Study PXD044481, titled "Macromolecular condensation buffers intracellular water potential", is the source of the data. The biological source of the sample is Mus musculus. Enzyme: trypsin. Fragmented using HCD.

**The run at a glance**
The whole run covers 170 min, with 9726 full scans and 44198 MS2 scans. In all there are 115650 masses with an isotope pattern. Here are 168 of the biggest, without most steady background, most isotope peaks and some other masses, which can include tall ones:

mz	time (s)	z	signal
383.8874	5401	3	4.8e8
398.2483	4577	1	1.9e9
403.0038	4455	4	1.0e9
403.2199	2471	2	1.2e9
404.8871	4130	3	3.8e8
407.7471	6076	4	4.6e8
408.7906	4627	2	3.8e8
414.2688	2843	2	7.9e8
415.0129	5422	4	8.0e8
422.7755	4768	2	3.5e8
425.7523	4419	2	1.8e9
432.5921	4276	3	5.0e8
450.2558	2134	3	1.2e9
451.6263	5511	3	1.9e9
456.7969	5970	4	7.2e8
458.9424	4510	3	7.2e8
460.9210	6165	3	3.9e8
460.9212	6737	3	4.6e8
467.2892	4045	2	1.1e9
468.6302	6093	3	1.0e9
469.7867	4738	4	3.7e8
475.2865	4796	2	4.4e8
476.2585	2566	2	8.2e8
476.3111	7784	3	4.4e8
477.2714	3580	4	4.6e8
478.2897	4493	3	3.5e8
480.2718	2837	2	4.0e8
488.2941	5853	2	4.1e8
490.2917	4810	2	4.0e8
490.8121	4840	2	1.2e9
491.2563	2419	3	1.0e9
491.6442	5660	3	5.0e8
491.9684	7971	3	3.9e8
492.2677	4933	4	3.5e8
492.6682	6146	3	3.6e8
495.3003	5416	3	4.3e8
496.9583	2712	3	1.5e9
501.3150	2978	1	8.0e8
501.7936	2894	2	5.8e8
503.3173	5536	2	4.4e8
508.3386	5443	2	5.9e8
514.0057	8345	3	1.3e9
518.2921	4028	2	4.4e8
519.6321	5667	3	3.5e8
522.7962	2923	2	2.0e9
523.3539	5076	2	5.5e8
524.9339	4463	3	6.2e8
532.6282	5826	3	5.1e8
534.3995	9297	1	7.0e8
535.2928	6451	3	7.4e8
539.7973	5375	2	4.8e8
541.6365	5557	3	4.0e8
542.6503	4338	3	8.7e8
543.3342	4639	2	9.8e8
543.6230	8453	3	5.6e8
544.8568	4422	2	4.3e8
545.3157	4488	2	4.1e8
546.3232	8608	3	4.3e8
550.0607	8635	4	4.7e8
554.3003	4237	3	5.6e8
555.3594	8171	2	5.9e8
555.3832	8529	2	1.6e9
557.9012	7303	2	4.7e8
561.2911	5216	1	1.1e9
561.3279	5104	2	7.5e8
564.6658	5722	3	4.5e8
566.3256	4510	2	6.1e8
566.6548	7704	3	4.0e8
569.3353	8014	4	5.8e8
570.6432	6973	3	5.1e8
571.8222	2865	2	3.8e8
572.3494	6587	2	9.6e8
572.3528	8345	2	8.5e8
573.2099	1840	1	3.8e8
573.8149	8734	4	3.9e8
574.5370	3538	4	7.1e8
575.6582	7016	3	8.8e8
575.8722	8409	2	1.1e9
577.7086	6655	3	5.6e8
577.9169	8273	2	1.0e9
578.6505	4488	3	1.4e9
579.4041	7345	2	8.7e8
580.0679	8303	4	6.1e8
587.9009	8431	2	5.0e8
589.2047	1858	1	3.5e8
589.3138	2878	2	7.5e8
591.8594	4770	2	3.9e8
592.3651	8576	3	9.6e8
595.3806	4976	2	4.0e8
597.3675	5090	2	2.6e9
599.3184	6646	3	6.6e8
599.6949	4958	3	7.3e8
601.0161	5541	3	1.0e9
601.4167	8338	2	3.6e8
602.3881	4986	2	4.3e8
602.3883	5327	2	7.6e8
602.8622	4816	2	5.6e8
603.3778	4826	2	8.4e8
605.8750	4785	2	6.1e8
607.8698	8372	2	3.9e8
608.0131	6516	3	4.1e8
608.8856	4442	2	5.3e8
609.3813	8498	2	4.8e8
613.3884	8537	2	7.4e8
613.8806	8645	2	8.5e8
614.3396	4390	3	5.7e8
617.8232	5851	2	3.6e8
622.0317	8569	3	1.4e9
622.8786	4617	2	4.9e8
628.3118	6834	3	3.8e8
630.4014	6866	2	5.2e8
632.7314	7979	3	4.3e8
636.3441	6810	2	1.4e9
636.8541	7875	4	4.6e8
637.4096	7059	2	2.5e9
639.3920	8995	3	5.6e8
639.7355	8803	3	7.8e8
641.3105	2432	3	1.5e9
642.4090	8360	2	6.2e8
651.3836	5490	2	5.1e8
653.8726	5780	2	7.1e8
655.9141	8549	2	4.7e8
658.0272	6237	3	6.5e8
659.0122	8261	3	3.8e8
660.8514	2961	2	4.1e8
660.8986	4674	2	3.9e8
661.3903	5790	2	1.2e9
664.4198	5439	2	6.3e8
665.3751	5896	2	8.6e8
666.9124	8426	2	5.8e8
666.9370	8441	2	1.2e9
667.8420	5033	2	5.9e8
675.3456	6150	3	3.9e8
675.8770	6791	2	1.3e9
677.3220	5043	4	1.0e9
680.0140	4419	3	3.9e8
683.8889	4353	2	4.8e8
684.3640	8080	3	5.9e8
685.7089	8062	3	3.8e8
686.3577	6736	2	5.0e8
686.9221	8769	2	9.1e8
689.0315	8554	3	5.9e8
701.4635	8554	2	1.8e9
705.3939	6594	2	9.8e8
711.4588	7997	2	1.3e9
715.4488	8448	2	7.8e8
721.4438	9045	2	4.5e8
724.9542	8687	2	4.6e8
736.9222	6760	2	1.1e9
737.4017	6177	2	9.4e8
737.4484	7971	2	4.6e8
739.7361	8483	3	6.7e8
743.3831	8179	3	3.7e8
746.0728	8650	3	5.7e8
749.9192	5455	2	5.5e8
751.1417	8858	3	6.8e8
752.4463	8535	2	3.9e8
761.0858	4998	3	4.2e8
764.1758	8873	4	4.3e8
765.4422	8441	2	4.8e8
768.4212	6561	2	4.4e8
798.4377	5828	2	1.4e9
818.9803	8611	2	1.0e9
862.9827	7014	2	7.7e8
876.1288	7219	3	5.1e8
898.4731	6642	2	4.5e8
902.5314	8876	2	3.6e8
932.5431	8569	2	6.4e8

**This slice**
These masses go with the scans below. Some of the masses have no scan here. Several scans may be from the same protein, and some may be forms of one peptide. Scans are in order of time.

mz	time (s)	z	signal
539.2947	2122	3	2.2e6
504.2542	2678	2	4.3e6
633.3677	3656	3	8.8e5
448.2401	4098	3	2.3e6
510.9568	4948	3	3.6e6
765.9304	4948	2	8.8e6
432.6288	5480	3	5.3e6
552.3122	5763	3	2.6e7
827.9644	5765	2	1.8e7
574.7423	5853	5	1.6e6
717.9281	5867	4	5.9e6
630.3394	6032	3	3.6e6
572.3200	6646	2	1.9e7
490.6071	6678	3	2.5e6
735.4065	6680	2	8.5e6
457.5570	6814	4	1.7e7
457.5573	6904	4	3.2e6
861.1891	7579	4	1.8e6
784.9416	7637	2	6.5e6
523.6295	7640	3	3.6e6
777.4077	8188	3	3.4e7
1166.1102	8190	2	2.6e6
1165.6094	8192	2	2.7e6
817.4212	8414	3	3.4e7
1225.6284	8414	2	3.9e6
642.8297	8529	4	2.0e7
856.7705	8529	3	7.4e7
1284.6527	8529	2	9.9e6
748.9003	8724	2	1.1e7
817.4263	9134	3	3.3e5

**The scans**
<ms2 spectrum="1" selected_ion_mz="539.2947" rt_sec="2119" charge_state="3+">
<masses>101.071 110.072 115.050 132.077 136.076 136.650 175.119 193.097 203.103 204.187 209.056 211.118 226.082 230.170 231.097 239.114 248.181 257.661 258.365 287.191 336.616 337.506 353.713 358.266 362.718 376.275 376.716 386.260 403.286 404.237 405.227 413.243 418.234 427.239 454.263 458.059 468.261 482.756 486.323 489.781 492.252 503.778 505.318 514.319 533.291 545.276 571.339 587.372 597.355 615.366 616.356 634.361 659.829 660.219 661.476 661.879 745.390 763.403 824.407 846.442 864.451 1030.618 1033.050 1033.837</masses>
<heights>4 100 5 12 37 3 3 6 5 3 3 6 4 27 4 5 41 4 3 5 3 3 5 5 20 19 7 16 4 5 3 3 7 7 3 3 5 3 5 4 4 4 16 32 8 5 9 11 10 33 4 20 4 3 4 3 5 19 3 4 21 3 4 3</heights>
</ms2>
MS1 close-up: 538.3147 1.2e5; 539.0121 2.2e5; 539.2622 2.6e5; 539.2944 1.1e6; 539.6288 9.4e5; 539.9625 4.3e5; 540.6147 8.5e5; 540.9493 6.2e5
Fragment ions: immonium Q = 101.071, immonium H = 110.072, internal TE-28 = 203.103, internal TH-28 = 211.118, whole tag = 230.170, internal TE = 231.097, internal TH = 239.114, b1 = 287.191, a2 = 358.266, y1 = 376.275, b5(2+) = 376.716, b2 = 386.260, b6-18(2+) = 418.234, b6(2+) = 427.239, b7-18(2+) = 482.756, a3 = 486.323, y6-18(2+) = 492.252, y2 = 505.318, b3 = 514.319, parent-18(3+) = 533.291, a4 = 587.372, b4-18 = 597.355, b4 = 615.366, y3-18 = 616.356, y3 = 634.361, y4-18 = 745.390, y4 = 763.403, y5-18 = 846.442, y5 = 864.451
Shortlist:
#1 (tmt)-GVQTHTEEEK(tmt) (99%)
Protein: Follistatin-related protein 1 (Fstl1, Q62356)

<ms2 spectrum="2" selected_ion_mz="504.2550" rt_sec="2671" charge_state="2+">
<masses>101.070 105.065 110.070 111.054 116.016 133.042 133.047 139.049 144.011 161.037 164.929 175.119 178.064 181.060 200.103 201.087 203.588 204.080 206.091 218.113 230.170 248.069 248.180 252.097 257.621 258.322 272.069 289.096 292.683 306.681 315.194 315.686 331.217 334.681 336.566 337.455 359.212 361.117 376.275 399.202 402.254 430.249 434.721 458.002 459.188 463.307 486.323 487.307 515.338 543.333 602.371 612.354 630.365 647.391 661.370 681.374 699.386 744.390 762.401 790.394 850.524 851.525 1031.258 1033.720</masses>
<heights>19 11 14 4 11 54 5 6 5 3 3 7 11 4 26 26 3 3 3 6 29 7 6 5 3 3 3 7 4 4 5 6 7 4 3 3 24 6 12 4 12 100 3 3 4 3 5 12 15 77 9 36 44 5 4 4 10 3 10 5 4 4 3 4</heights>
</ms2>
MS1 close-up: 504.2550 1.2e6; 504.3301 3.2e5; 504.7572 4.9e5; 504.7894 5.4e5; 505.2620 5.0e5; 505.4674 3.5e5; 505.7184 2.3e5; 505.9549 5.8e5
Fragment ions: immonium Q = 101.070, immonium C(cam) = 133.042, y2-18 = 200.103, y2-17 = 201.087, y2 = 218.113, whole tag = 230.170, internal SC(cam) = 248.069, internal C(cam)Q = 289.096, a1 = 331.217, b1 = 359.212, y3-17 = 361.117, a2 = 402.254, b2 = 430.249, a3 = 515.338, b3 = 543.333, a4 = 602.371, b4-18 = 612.354, b4 = 630.365, a5 = 762.401, b5 = 790.394
Shortlist:
#1 (tmt)-EALSC(cam)QA (95%)
Protein: Inactive hydroxysteroid dehydrogenase-like protein 1 (Hsdl1, Q8BTX9)

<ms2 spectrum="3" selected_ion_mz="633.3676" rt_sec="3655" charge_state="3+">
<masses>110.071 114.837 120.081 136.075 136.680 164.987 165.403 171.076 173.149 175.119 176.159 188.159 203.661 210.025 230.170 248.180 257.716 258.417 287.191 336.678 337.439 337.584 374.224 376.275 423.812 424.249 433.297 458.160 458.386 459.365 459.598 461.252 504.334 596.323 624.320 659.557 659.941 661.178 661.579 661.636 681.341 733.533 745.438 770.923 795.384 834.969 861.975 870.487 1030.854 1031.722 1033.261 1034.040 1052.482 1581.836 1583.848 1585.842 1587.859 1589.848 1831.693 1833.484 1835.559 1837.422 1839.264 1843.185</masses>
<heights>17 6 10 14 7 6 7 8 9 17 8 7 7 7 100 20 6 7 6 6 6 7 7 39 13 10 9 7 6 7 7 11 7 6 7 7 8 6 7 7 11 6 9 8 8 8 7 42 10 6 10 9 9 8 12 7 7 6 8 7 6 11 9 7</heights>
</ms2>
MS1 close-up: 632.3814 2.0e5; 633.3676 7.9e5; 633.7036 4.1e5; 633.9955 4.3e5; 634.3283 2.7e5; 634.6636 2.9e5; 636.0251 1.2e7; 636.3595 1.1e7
Fragment ions: immonium Y = 136.075, whole tag = 230.170, b1 = 287.191, b2 = 374.224, y1 = 376.275, y3(2+) = 423.812, b3 = 461.252, a4 = 596.323, b4 = 624.320, b5 = 681.341, y2 = 733.533, b6 = 795.384, b8 = 1052.482
Shortlist:
#1 (tmt)-GSSYGNQELK(tmt)K(tmt) (99%)
Protein: 1-acyl-sn-glycerol-3-phosphate acyltransferase gamma (Agpat3, Q9D517)

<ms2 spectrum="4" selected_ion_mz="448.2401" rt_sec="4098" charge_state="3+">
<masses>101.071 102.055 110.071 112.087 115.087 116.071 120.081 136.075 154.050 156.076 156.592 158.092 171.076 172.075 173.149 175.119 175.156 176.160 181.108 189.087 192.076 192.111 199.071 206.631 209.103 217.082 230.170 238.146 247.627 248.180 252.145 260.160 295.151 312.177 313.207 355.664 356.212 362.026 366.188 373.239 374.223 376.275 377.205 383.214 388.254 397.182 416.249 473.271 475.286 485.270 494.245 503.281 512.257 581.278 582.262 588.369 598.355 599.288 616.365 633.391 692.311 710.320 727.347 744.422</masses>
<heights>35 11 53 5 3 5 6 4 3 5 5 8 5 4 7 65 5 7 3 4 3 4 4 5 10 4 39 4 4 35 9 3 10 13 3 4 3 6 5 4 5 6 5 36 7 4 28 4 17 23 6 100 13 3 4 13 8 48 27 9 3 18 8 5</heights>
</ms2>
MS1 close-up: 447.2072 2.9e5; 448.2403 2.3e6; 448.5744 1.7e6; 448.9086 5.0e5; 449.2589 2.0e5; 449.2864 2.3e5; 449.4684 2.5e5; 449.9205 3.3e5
Fragment ions: immonium Q = 101.071, immonium E = 102.055, immonium H = 110.071, immonium R-17 = 112.087, y2(2+) = 156.592, y1-17 = 158.092, y1 = 175.119, internal AH-28 = 181.108, internal SE-28 = 189.087, y3(2+) = 192.111, internal SE-18 = 199.071, internal AH = 209.103, internal SE = 217.082, whole tag = 230.170, y4-18(2+) = 247.627, y2-17 = 295.151, y2 = 312.177, y6-17(2+) = 355.664, y3-17 = 366.188, y3 = 383.214, a1 = 388.254, b1 = 416.249, a2 = 475.286, b2-18 = 485.270, y4-18 = 494.245, b2 = 503.281, y4 = 512.257, y5-18 = 581.278, y5-17 = 582.262, a3 = 588.369, b3-18 = 598.355, y5 = 599.288, b3 = 616.365, y6-17 = 710.320, y6 = 727.347, b4 = 744.422
Shortlist:
#1 (tmt)-WSLQSEAHR (99%)
Protein: Fascin (Fscn1, Q61553)

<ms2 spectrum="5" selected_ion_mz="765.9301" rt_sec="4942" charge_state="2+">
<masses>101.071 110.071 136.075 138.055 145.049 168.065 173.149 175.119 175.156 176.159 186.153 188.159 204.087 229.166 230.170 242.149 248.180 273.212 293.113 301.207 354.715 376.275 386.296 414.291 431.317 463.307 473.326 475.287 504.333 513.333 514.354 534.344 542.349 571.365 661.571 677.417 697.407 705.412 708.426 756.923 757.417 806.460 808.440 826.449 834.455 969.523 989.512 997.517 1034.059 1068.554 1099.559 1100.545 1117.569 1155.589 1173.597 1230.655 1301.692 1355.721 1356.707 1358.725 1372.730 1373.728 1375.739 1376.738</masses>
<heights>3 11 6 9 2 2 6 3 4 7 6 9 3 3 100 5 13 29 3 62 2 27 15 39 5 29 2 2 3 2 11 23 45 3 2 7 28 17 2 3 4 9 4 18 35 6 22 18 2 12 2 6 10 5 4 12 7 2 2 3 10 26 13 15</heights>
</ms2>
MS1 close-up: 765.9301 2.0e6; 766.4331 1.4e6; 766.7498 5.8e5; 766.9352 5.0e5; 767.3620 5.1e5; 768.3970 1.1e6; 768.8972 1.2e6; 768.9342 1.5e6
Fragment ions: immonium Q = 101.071, immonium Y = 136.075, whole tag = 230.170, internal LQ = 242.149, a1 = 273.212, internal YE = 293.113, b1 = 301.207, y1 = 376.275, a2 = 386.296, b2 = 414.291, y2 = 463.307, a3 = 514.354, y3 = 534.344, b3 = 542.349, a4 = 677.417, y4 = 697.407, b4 = 705.412, parent-18(2+) = 756.923, parent-17(2+) = 757.417, a5 = 806.460, y5-18 = 808.440, y5 = 826.449, b5 = 834.455, a6 = 969.523, y6 = 989.512, b6 = 997.517, b7 = 1068.554, y7-18 = 1099.559, y7-17 = 1100.545, y7 = 1117.569, b8 = 1155.589, y8 = 1230.655
Shortlist:
#1 (tmt)-ALQYEYASK(tmt) (99%)
Protein: Inactive hydroxysteroid dehydrogenase-like protein 1 (Hsdl1, Q8BTX9)

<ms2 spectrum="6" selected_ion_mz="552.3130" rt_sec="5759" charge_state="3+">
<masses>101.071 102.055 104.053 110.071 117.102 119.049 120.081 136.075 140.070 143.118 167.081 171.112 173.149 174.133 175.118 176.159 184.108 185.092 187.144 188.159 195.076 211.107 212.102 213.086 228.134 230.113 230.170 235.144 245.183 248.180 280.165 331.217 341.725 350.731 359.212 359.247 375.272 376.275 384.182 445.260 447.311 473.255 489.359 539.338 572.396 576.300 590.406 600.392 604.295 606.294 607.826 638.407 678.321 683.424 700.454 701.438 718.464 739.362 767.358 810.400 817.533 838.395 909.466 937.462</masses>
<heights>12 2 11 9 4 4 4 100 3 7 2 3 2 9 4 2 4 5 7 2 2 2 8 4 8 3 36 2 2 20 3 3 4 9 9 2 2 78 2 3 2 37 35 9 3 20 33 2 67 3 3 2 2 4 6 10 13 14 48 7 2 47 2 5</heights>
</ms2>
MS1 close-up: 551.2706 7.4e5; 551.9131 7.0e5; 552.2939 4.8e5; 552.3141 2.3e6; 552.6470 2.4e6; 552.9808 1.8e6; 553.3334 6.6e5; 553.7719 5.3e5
Fragment ions: immonium Q = 101.071, immonium E = 102.055, immonium M = 104.053, immonium Y = 136.075, internal AV-28 = 143.118, internal AV = 171.112, internal QT-18 = 212.102, internal VQ = 228.134, internal QT = 230.113, whole tag = 230.170, y2(2+) = 245.183, a1 = 331.217, y4-18(2+) = 350.731, b1 = 359.212, y1-17 = 359.247, y1 = 376.275, a2 = 445.260, b2 = 473.255, y2 = 489.359, y3-18 = 572.396, a3 = 576.300, y3 = 590.406, b3 = 604.295, y4-18 = 700.454, y4-17 = 701.438, y4 = 718.464, a4 = 739.362, b4 = 767.358, a5 = 810.400, y5 = 817.533, b5 = 838.395, a6 = 909.466, b6 = 937.462
Shortlist:
#1 (tmt)-ENMYAVQTLK(tmt) (99%)
Protein: Epsin-1 (Epn1, Q80VP1)

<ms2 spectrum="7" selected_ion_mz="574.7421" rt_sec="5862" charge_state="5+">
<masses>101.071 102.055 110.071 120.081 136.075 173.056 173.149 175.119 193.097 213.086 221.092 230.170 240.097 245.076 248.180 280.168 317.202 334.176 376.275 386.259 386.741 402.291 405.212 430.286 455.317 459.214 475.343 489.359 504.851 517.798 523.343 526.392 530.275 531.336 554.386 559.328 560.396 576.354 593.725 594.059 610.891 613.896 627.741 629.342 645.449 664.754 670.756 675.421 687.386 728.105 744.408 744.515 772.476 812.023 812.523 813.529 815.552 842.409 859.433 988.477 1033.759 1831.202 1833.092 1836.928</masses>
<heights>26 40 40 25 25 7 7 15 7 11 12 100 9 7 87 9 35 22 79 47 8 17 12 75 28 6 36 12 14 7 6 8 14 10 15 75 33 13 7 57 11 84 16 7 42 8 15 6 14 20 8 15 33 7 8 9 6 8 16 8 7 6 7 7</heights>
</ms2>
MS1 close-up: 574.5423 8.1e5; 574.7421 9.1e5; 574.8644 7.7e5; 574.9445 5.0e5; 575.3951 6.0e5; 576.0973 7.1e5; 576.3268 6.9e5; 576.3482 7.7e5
Fragment ions: immonium Q = 101.071, immonium E = 102.055, internal GD = 173.056, internal PD = 213.086, whole tag = 230.170, internal DE = 245.076, b1 = 317.202, y1 = 376.275, y5(2+) = 386.741, a2 = 402.291, b2 = 430.286, internal PK(tmt) = 455.317, y2 = 489.359, a3 = 531.336, internal PK(tmt)V = 554.386, b3 = 559.328, y3 = 560.396, y10(3+) = 594.059, y7(2+) = 613.896, y11(3+) = 627.741, y12(3+) = 670.756, y4 = 675.421, b4 = 687.386, y14(3+) = 728.105, b5 = 744.408, y5 = 772.476, b6-17 = 842.409, b6 = 859.433, b7 = 988.477
Shortlist:
#1 (tmt)-SLEQGDETPK(tmt)VPK(tmt)PDALK(tmt) with an M+1 precursor (99%)
Protein: Protein PRRC2A (Prrc2a, Q7TSC1)

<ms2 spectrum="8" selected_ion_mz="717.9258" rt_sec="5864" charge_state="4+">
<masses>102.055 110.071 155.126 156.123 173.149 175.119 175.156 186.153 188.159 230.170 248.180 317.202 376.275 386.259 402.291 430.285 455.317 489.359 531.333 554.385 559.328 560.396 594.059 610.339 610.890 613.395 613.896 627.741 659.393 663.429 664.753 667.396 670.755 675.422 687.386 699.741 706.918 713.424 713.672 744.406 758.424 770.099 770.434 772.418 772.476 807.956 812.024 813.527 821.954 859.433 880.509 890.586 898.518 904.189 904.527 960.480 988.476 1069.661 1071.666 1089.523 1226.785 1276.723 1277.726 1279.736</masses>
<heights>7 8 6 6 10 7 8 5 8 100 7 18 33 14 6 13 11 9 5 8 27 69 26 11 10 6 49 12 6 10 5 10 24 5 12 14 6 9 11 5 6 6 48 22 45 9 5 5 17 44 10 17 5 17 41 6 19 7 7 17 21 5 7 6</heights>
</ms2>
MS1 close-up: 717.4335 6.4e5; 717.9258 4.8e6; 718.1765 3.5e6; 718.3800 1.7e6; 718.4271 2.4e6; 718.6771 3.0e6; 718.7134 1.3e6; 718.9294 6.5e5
Fragment ions: immonium E = 102.055, whole tag = 230.170, b1 = 317.202, y1 = 376.275, a2 = 402.291, b2 = 430.285, internal PK(tmt) = 455.317, y2 = 489.359, a3 = 531.333, internal PK(tmt)V = 554.385, b3 = 559.328, y3 = 560.396, y10(3+) = 594.059, y7(2+) = 613.896, y11(3+) = 627.741, a4 = 659.393, y8(2+) = 663.429, internal PK(tmt)PD = 667.396, y12(3+) = 670.755, y4 = 675.422, b4 = 687.386, b13(3+) = 699.741, parent-18(4+) = 713.424, parent-17(4+) = 713.672, b5 = 744.406, b15(3+) = 770.434, b10(2+) = 772.418, y5 = 772.476, b11(2+) = 821.954, b6 = 859.433, y10(2+) = 890.586, a7 = 960.480, b7 = 988.476, b8 = 1089.523, y7 = 1226.785
Shortlist:
#1 (tmt)-SLEQGDETPK(tmt)VPK(tmt)PDALK(tmt) (99%)
Protein: Protein PRRC2A (Prrc2a, Q7TSC1)

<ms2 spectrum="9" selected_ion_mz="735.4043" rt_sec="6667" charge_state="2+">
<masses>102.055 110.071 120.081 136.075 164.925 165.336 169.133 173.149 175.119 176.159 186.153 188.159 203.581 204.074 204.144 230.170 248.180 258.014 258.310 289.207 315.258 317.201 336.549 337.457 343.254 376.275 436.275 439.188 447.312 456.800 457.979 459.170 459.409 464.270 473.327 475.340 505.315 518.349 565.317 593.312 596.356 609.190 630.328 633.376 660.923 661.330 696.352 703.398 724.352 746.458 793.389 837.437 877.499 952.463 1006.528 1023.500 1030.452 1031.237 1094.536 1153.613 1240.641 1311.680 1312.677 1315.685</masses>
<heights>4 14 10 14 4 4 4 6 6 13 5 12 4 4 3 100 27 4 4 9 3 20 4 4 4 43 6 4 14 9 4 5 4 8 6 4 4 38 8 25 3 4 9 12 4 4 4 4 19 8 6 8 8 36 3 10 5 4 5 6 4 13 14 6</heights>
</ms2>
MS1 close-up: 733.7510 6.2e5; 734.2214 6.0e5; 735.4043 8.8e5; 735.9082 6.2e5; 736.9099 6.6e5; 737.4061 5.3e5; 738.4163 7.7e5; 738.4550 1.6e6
Fragment ions: immonium E = 102.055, immonium F = 120.081, whole tag = 230.170, a1 = 289.207, b1 = 317.201, y1 = 376.275, a2 = 436.275, y2 = 447.312, b2 = 464.270, y3 = 518.349, a3 = 565.317, b3 = 593.312, y4 = 633.376, a4 = 696.352, b4 = 724.352, y5 = 746.458, b5 = 837.437, y6 = 877.499, b6 = 952.463, b7 = 1023.500, b8 = 1094.536, y8 = 1153.613
Shortlist:
#1 (tmt)-SFEMLDAAK(tmt) (99%)
Protein: Protein FAM162A (Fam162a, Q9D6U8)

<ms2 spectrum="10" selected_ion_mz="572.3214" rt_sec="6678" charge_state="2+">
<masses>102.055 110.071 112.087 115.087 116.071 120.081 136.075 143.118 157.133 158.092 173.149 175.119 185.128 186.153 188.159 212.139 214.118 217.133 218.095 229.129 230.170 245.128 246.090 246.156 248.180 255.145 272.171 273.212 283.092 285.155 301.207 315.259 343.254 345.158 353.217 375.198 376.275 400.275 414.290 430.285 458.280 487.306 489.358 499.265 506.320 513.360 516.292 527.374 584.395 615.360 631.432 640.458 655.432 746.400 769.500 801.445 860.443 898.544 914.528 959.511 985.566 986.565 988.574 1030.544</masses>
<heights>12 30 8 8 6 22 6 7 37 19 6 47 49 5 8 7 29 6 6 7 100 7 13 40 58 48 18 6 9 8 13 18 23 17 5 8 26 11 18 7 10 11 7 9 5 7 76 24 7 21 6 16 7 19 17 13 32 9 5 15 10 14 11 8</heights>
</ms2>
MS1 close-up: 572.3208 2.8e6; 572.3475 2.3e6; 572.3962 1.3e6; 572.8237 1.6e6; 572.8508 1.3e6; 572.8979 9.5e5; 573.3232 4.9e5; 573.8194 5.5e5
Fragment ions: none made
Shortlist: none found

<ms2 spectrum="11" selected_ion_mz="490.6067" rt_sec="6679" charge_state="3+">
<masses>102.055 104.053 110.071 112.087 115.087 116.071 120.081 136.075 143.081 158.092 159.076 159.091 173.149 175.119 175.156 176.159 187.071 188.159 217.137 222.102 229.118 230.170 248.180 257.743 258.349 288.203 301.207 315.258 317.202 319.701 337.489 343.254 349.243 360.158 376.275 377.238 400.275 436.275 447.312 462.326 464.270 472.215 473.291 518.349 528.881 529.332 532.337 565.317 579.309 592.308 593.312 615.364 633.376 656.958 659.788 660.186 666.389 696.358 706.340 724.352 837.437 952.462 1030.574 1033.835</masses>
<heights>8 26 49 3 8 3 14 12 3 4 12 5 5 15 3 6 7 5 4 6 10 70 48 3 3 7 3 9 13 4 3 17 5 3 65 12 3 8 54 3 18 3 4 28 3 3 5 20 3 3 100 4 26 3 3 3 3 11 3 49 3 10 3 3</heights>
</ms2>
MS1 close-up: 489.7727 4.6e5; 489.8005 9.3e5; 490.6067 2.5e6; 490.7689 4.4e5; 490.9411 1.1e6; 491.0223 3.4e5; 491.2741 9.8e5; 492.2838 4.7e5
Same neutral mass as scan 9, in a different charge state and at about the same time. Recurring here: that scan's b3, b4, b5, b6, y1, y2, y3 and y4.
Fragment ions: immonium E = 102.055, immonium M = 104.053, internal AA-28 = 115.087, immonium F = 120.081, internal AA = 143.081, internal DA-28 = 159.076, internal DA = 187.071, internal LD = 229.118, whole tag = 230.170, b1 = 317.202, internal MLD = 360.158, y1 = 376.275, a2 = 436.275, y2 = 447.312, b2 = 464.270, y3 = 518.349, a3 = 565.317, b3 = 593.312, y4-18 = 615.364, y4 = 633.376, a4 = 696.358, b4-18 = 706.340, b4 = 724.352, b5 = 837.437, b6 = 952.462
Shortlist:
#1 (tmt)-SFEMLDAAK(tmt) (99%)
Protein: Protein FAM162A (Fam162a, Q9D6U8)

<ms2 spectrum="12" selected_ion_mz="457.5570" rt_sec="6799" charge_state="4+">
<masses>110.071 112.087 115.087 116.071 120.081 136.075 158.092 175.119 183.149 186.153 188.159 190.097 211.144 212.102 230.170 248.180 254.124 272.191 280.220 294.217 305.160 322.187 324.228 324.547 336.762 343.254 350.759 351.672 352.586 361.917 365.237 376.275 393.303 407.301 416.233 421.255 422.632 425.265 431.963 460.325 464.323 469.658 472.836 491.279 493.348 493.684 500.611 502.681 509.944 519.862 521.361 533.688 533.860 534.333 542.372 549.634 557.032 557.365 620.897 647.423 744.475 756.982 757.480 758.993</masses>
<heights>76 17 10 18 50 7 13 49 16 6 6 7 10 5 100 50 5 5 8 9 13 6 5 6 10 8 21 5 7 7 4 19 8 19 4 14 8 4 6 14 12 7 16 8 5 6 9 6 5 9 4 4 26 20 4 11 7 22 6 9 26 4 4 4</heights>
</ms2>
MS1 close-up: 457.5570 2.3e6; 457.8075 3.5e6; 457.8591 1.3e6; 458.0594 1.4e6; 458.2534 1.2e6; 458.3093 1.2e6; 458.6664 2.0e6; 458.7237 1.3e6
Fragment ions: immonium R-17 = 112.087, immonium F = 120.081, y1-17 = 158.092, y1 = 175.119, whole tag = 230.170, b1(2+) = 294.217, y2-17 = 305.160, y2 = 322.187, internal PII = 324.228, b2(2+) = 350.759, b5(3+) = 361.917, b3(2+) = 407.301, y3 = 421.255, b7(3+) = 431.963, b4(2+) = 464.323, b8(3+) = 469.658, b9(3+) = 502.681, b5-17(2+) = 533.860, y4 = 534.333, b5(2+) = 542.372, y10(2+) = 620.897, y5 = 647.423, y6 = 744.475
Shortlist:
#1 (tmt)-K(tmt)LINRPIIVFR (99%)
Protein: Fascin (Fscn1, Q61553)

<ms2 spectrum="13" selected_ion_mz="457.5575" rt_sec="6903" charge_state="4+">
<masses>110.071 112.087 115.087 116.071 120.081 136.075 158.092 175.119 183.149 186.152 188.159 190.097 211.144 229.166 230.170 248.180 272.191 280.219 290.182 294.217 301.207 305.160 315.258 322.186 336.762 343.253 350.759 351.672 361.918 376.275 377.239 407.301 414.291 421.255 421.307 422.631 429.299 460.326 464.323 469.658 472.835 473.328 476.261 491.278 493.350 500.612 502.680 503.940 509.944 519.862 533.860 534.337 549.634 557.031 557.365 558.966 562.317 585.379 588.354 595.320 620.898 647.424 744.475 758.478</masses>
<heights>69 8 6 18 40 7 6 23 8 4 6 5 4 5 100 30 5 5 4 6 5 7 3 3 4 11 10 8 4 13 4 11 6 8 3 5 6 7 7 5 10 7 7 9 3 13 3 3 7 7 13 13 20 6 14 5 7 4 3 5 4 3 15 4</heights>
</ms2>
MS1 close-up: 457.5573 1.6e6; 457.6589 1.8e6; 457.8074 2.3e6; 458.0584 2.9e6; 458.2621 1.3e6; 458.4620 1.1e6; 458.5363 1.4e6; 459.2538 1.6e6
The same precursor as scan 12, but 2 min later. Shared peaks include that scan's b9(3+), y1, y2, y3, y4, y5, y6 and y10(2+).
Fragment ions: immonium R-17 = 112.087, immonium F = 120.081, y1-17 = 158.092, y1 = 175.119, whole tag = 230.170, b1(2+) = 294.217, y2-17 = 305.160, y2 = 322.186, b2(2+) = 350.759, b5(3+) = 361.918, b3(2+) = 407.301, y3 = 421.255, b4(2+) = 464.323, b8(3+) = 469.658, b9(3+) = 502.680, b5-17(2+) = 533.860, y4 = 534.337, y10(2+) = 620.898, y5 = 647.424, y6 = 744.475
Shortlist:
#1 (tmt)-K(tmt)LINRPIIVFR (99%)
Protein: Fascin (Fscn1, Q61553)

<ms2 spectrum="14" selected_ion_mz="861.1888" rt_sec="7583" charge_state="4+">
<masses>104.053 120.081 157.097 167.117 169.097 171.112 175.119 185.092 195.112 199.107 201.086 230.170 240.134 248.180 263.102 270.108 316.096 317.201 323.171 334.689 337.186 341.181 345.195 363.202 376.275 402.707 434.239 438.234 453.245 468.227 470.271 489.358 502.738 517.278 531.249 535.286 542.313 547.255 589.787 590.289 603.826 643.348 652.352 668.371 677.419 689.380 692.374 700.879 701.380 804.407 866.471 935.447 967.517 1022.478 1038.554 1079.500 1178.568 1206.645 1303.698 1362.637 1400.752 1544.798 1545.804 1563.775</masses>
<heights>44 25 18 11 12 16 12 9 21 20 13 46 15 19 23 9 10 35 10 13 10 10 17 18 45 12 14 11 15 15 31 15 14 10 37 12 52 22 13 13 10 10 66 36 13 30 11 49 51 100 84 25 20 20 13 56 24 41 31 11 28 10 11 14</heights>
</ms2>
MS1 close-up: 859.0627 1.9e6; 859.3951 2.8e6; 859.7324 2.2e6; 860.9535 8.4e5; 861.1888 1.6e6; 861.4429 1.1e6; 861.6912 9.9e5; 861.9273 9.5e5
Fragment ions: immonium M = 104.053, immonium F = 120.081, internal GV = 157.097, internal PP-28 = 167.117, internal PA = 169.097, internal TP-28 = 171.112, y1 = 175.119, internal PP = 195.112, internal TP = 199.107, internal AE = 201.086, whole tag = 230.170, internal PAA = 240.134, internal FD = 263.102, b1 = 317.201, y6(2+) = 334.689, internal PPAA = 337.186, internal PAAT = 341.181, internal PPAAT = 438.234, y4-17 = 453.245, y4 = 470.271, internal PPAATP = 535.286, b4 = 542.313, y12(2+) = 603.826, y13-18(2+) = 643.348, y13(2+) = 652.352, y6 = 668.371, b5 = 689.380, b6 = 804.407, y8 = 866.471, b7 = 935.447, y9 = 967.517, b8 = 1022.478, y10 = 1038.554, b9 = 1079.500, b10 = 1178.568, y12 = 1206.645, y13 = 1303.698, b15 = 1563.775
Shortlist:
#1 (tmt)-SPGAFDMSGVGGSLAESVGSP(ox)PPAATPTPTPPTR with an M+3 precursor (90%)
Protein: Epsin-1 (Epn1, Q80VP1)

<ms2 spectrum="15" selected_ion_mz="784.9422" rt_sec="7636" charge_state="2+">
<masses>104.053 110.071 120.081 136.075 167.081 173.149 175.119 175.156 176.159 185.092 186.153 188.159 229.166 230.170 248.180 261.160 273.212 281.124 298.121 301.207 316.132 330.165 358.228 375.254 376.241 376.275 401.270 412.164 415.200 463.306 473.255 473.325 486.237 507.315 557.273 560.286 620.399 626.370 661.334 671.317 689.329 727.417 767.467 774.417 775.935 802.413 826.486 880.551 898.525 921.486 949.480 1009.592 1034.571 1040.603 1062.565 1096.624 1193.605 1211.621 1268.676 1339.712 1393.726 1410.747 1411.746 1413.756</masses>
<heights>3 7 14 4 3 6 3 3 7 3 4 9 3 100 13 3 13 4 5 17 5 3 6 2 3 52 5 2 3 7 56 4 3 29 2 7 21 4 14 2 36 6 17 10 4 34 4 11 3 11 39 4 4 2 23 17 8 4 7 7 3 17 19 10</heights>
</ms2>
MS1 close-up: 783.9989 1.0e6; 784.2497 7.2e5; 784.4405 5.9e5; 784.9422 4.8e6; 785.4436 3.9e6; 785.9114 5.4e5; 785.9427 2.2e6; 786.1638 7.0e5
Fragment ions: immonium M = 104.053, immonium F = 120.081, whole tag = 230.170, internal LF = 261.160, a1 = 273.212, b1 = 301.207, internal SEL = 330.165, b2 = 358.228, y1 = 376.275, b3 = 473.255, y2 = 507.315, b4 = 560.286, y3 = 620.399, a5 = 661.334, b5-18 = 671.317, b5 = 689.329, y4 = 767.467, a6 = 774.417, parent-18(2+) = 775.935, b6 = 802.413, y5 = 880.551, a7 = 921.486, b7 = 949.480, y6 = 1009.592, a8 = 1034.571, b8 = 1062.565, y7 = 1096.624, b9 = 1193.605, y9 = 1268.676
Shortlist:
#1 (tmt)-AGDSELFLMK(tmt) (99%)
Protein: Fascin (Fscn1, Q61553)

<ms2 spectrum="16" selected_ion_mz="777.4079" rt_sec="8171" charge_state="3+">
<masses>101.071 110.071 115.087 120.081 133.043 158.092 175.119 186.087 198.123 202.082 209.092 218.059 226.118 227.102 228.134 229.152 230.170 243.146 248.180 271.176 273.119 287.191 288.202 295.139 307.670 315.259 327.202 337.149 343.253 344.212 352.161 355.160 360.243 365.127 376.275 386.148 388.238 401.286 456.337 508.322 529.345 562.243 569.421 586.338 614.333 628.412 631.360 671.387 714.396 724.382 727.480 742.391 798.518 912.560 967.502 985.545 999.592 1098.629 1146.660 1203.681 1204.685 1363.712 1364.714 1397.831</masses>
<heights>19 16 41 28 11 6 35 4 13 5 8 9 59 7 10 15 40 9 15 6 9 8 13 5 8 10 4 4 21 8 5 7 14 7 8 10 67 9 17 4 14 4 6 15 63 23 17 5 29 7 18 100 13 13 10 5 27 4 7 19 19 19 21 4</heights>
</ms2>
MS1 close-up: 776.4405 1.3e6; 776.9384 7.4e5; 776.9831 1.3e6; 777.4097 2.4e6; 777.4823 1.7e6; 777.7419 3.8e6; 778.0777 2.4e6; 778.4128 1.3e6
Fragment ions: immonium Q = 101.071, immonium F = 120.081, immonium C(cam) = 133.043, y1-17 = 158.092, y1 = 175.119, internal NA = 186.087, internal QP-28 = 198.123, internal SN = 202.082, internal PE-18 = 209.092, internal C(cam)G = 218.059, internal QP = 226.118, internal PE = 227.102, internal VQ = 228.134, whole tag = 230.170, y2-17 = 271.176, internal SNA = 273.119, b1 = 287.191, y2 = 288.202, internal VVQ = 327.202, internal PEQ-18 = 337.149, internal PEQ = 355.160, a2 = 360.243, internal C(cam)GF = 365.127, internal PQC(cam) = 386.148, b2 = 388.238, y3 = 401.286, y4 = 529.345, a4 = 586.338, b4 = 614.333, y5 = 628.412, a5 = 714.396, b5-18 = 724.382, y6 = 727.480, b5 = 742.391, y7 = 798.518, y8 = 912.560, b7 = 967.502, y9 = 999.592, y10 = 1146.660, y11 = 1203.681, y11 iso1 = 1204.685, y12 = 1363.712, y12 iso1 = 1364.714
Shortlist:
#1 (tmt)-GTPEQPQC(cam)GFSNAVVQILR (99%)
Protein: Glutaredoxin-related protein 5, mitochondrial (Glrx5, Q80Y14)

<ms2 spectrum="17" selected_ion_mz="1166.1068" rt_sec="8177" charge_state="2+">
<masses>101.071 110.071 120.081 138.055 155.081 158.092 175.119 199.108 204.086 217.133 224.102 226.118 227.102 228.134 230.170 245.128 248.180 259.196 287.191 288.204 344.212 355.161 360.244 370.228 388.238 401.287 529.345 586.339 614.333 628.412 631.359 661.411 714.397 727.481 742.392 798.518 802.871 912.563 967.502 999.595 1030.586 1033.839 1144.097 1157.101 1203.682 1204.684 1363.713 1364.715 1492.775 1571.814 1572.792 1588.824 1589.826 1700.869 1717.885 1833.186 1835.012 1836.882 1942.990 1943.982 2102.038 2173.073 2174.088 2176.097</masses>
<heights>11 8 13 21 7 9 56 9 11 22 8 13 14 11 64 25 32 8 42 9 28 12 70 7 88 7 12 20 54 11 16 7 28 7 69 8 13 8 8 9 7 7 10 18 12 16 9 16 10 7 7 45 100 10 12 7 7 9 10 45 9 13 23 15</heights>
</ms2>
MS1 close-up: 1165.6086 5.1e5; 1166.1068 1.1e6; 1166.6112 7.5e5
Fragment ions: immonium Q = 101.071, immonium F = 120.081, y1-17 = 158.092, y1 = 175.119, internal TP = 199.108, internal QP = 226.118, internal PE = 227.102, internal VQ = 228.134, whole tag = 230.170, a1 = 259.196, b1 = 287.191, y2 = 288.204, internal PEQ = 355.161, a2 = 360.244, b2-18 = 370.228, b2 = 388.238, y3 = 401.287, y4 = 529.345, a4 = 586.339, b4 = 614.333, y5 = 628.412, a5 = 714.397, y6 = 727.481, b5 = 742.392, y7 = 798.518, y8 = 912.563, b7 = 967.502, y9 = 999.595, parent-17(2+) = 1157.101, y11 = 1203.682, y11 iso1 = 1204.684, y12 = 1363.713, y12 iso1 = 1364.715, y14 = 1588.824, y14 iso1 = 1589.826, y17 = 1942.990, y17 iso1 = 1943.982
Shortlist:
#1 (tmt)-GTPEQPQC(cam)GFSNAVVQILR with an M+1 precursor (90%)
Protein: Glutaredoxin-related protein 5, mitochondrial (Glrx5, Q80Y14)

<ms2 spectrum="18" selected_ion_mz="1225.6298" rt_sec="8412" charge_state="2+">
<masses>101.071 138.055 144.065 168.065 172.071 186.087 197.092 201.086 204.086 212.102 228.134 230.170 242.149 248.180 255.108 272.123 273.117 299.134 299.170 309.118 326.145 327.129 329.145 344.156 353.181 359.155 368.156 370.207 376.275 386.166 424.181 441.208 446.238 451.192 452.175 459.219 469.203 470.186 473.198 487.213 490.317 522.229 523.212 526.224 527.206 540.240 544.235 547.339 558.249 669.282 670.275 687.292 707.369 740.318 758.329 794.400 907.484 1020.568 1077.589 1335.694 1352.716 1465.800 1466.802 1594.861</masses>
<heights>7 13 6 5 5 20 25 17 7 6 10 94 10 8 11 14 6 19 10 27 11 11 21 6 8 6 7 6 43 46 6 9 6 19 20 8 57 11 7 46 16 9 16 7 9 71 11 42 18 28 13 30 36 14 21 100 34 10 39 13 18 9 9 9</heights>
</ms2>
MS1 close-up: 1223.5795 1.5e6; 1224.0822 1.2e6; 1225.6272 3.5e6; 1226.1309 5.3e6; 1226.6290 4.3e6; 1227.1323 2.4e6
Fragment ions: immonium Q = 101.071, b1 = 144.065, internal NG = 172.071, internal AN = 186.087, b2-18 = 197.092, internal AE = 201.086, internal VQ = 228.134, whole tag = 230.170, internal QI = 242.149, internal NGT-18 = 255.108, internal AEA = 272.123, internal NGT = 273.117, internal AVQ = 299.170, b3 = 329.145, internal ANGT = 344.156, internal GTAE = 359.155, b4-18 = 368.156, internal QIQ = 370.207, y1 = 376.275, b4 = 386.166, internal IQFG = 446.238, a5 = 459.219, b5-18 = 469.203, b5-17 = 470.186, b5 = 487.213, y2 = 490.317, b6-18 = 540.240, y3 = 547.339, b6 = 558.249, b7-18 = 669.282, b7 = 687.292, y4 = 707.369, b8-18 = 740.318, b8 = 758.329, y5 = 794.400, y6 = 907.484, y7 = 1020.568, y8 = 1077.589, y10-17 = 1335.694, y10 = 1352.716, y11 = 1465.800, y11 iso1 = 1466.802
Shortlist:
#1 (ac)-TANGTAEAVQIQFGLISC(cam)GNK(tmt) (99%)
Protein: Fascin (Fscn1, Q61553)

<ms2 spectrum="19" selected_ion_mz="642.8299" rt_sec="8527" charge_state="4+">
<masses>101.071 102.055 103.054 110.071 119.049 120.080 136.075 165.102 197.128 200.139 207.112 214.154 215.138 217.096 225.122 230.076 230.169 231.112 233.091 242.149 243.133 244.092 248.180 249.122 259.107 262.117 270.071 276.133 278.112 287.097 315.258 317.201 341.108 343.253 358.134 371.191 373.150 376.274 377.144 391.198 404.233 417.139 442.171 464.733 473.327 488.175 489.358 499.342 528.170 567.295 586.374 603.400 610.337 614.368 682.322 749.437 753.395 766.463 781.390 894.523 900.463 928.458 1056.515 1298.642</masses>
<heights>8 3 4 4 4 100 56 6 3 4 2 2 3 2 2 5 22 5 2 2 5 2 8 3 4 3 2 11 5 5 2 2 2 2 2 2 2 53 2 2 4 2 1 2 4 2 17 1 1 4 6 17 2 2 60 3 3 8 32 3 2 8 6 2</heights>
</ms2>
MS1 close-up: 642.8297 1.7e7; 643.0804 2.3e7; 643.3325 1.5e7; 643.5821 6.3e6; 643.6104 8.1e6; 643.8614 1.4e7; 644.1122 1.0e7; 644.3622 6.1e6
Fragment ions: immonium Q = 101.071, immonium E = 102.055, immonium F = 120.080, immonium Y = 136.075, internal QL-28 = 214.154, internal LE-28 = 215.138, internal LE-18 = 225.122, internal ND = 230.076, whole tag = 230.169, internal QL = 242.149, internal LE = 243.133, internal DGA = 244.092, internal FN = 262.117, internal FQ = 276.133, internal YN = 278.112, internal NDG = 287.097, b1 = 317.201, internal NDGA = 358.134, internal QLE = 371.191, y1 = 376.274, internal FND = 377.144, internal YNI = 391.198, b2 = 404.233, y2 = 489.358, b3 = 567.295, y3-17 = 586.374, y3 = 603.400, b4 = 682.322, y4-17 = 749.437, a5 = 753.395, y4 = 766.463, b5 = 781.390, y6 = 894.523, a6 = 900.463, b6 = 928.458, b7 = 1056.515, b9 = 1298.642
Shortlist:
#1 (tmt)-SSYDVFQLEFNDGAYNIK(tmt) (99%)
Protein: Fascin (Fscn1, Q61553)

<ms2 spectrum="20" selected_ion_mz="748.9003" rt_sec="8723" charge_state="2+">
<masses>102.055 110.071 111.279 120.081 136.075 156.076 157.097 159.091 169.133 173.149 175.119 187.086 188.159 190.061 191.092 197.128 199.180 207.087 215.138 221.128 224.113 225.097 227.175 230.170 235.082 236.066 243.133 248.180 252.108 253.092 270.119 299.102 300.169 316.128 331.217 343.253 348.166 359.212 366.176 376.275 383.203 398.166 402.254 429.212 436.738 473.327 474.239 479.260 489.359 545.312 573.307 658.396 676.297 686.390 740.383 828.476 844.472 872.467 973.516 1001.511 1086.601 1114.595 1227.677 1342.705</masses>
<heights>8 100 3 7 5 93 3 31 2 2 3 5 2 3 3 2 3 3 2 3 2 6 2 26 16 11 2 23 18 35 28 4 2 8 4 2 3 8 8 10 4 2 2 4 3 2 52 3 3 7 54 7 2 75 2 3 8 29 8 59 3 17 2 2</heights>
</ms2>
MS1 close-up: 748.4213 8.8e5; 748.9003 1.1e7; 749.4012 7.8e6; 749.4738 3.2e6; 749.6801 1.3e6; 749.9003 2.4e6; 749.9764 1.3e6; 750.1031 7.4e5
Fragment ions: none made
Shortlist: none found

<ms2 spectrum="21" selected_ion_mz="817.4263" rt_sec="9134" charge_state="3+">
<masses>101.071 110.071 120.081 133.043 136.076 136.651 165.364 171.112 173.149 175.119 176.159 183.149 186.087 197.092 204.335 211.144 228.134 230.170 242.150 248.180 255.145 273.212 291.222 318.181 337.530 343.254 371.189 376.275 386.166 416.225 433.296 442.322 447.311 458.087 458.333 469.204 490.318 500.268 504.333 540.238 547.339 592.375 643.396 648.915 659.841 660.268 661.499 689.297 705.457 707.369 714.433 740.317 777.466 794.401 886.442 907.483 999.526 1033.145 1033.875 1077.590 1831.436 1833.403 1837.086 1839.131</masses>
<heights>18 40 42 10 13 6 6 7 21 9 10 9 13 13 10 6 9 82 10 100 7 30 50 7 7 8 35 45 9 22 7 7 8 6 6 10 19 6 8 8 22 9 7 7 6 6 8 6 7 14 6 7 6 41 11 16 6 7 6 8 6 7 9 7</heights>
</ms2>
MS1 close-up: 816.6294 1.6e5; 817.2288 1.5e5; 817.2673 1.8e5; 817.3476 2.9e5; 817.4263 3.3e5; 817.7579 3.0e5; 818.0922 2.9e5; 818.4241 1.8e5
Same neutral mass as scan 18, in a different charge state, but 12 min later. Recurring here: that scan's b4, y1, y2, y3, y4, y5, y6 and y8.
Fragment ions: immonium Q = 101.071, immonium F = 120.081, immonium C(cam) = 133.043, b2-18 = 197.092, whole tag = 230.170, internal FGL = 318.181, internal AEAV = 371.189, y1 = 376.275, b4 = 386.166, b5-18 = 469.204, y2 = 490.318, b6-18 = 540.238, y3 = 547.339, y4 = 707.369, b8-18 = 740.317, y5 = 794.401, y6 = 907.483, y8 = 1077.590
Shortlist:
#1 (ac)-TANGTAEAVQIQFGLISC(cam)GNK(tmt) (90%)
Protein: Fascin (Fscn1, Q61553)

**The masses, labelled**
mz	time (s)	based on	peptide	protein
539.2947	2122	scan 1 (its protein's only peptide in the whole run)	(tmt)-GVQTHTEEEK(tmt)	Fstl1 (rests on one peptide)
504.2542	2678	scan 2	(tmt)-EALSC(cam)QA	Hsdl1
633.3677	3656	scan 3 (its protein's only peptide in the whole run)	(tmt)-GSSYGNQELK(tmt)K(tmt)	Agpat3 (rests on one peptide)
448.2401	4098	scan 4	(tmt)-WSLQSEAHR	Fscn1
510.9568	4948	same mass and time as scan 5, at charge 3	(tmt)-ALQYEYASK(tmt)	Hsdl1
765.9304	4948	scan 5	(tmt)-ALQYEYASK(tmt)	Hsdl1
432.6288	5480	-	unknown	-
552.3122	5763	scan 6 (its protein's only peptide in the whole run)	(tmt)-ENMYAVQTLK(tmt)	Epn1 (rests on one peptide)
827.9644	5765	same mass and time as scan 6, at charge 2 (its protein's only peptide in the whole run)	(tmt)-ENMYAVQTLK(tmt)	Epn1 (rests on one peptide)
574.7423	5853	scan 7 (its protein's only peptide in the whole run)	(tmt)-SLEQGDETPK(tmt)VPK(tmt)PDALK(tmt) with an M+1 precursor	Prrc2a (rests on one peptide)
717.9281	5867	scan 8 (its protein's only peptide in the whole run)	(tmt)-SLEQGDETPK(tmt)VPK(tmt)PDALK(tmt)	Prrc2a (rests on one peptide)
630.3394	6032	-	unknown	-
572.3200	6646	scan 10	unknown	-
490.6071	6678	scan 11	(tmt)-SFEMLDAAK(tmt)	Fam162a
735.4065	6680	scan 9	(tmt)-SFEMLDAAK(tmt)	Fam162a
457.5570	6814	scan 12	(tmt)-K(tmt)LINRPIIVFR	Fscn1
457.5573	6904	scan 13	(tmt)-K(tmt)LINRPIIVFR	Fscn1
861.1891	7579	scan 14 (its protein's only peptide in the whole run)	(tmt)-SPGAFDMSGVGGSLAESVGSP(ox)PPAATPTPTPPTR with an M+3 precursor	Epn1 (rests on one peptide)
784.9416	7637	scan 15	(tmt)-AGDSELFLMK(tmt)	Fscn1
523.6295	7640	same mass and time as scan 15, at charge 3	(tmt)-AGDSELFLMK(tmt)	Fscn1
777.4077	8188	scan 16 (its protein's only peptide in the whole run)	(tmt)-GTPEQPQC(cam)GFSNAVVQILR	Glrx5 (rests on one peptide)
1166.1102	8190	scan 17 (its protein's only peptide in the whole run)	(tmt)-GTPEQPQC(cam)GFSNAVVQILR with an M+1 precursor	Glrx5 (rests on one peptide)
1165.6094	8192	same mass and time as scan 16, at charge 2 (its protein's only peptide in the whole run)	(tmt)-GTPEQPQC(cam)GFSNAVVQILR	Glrx5 (rests on one peptide)
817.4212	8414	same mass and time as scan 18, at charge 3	(ac)-TANGTAEAVQIQFGLISC(cam)GNK(tmt)	Fscn1
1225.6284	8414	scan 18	(ac)-TANGTAEAVQIQFGLISC(cam)GNK(tmt)	Fscn1
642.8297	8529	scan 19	(tmt)-SSYDVFQLEFNDGAYNIK(tmt)	Fscn1
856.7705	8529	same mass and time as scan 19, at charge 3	(tmt)-SSYDVFQLEFNDGAYNIK(tmt)	Fscn1
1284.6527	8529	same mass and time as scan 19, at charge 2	(tmt)-SSYDVFQLEFNDGAYNIK(tmt)	Fscn1
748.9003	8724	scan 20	unknown	-
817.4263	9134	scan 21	(ac)-TANGTAEAVQIQFGLISC(cam)GNK(tmt)	Fscn1

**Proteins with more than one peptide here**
- Scans 2 and 5: 2 peptides of Inactive hydroxysteroid dehydrogenase-like protein 1 (Hsdl1, Q8BTX9). These scans cover residues 231-239 and 324-330 of its 330 residues.
- Scans 4, 12, 13, 15, 18, 19 and 21: 5 peptides of Fascin (Fscn1, Q61553). These scans cover residues 2-22, 101-109, 370-389 and 409-426 of its 493 residues.
- Scans 6 and 14: 2 peptides of Epsin-1 (Epn1, Q80VP1). These scans cover residues 98-107 and 434-467 of its 575 residues.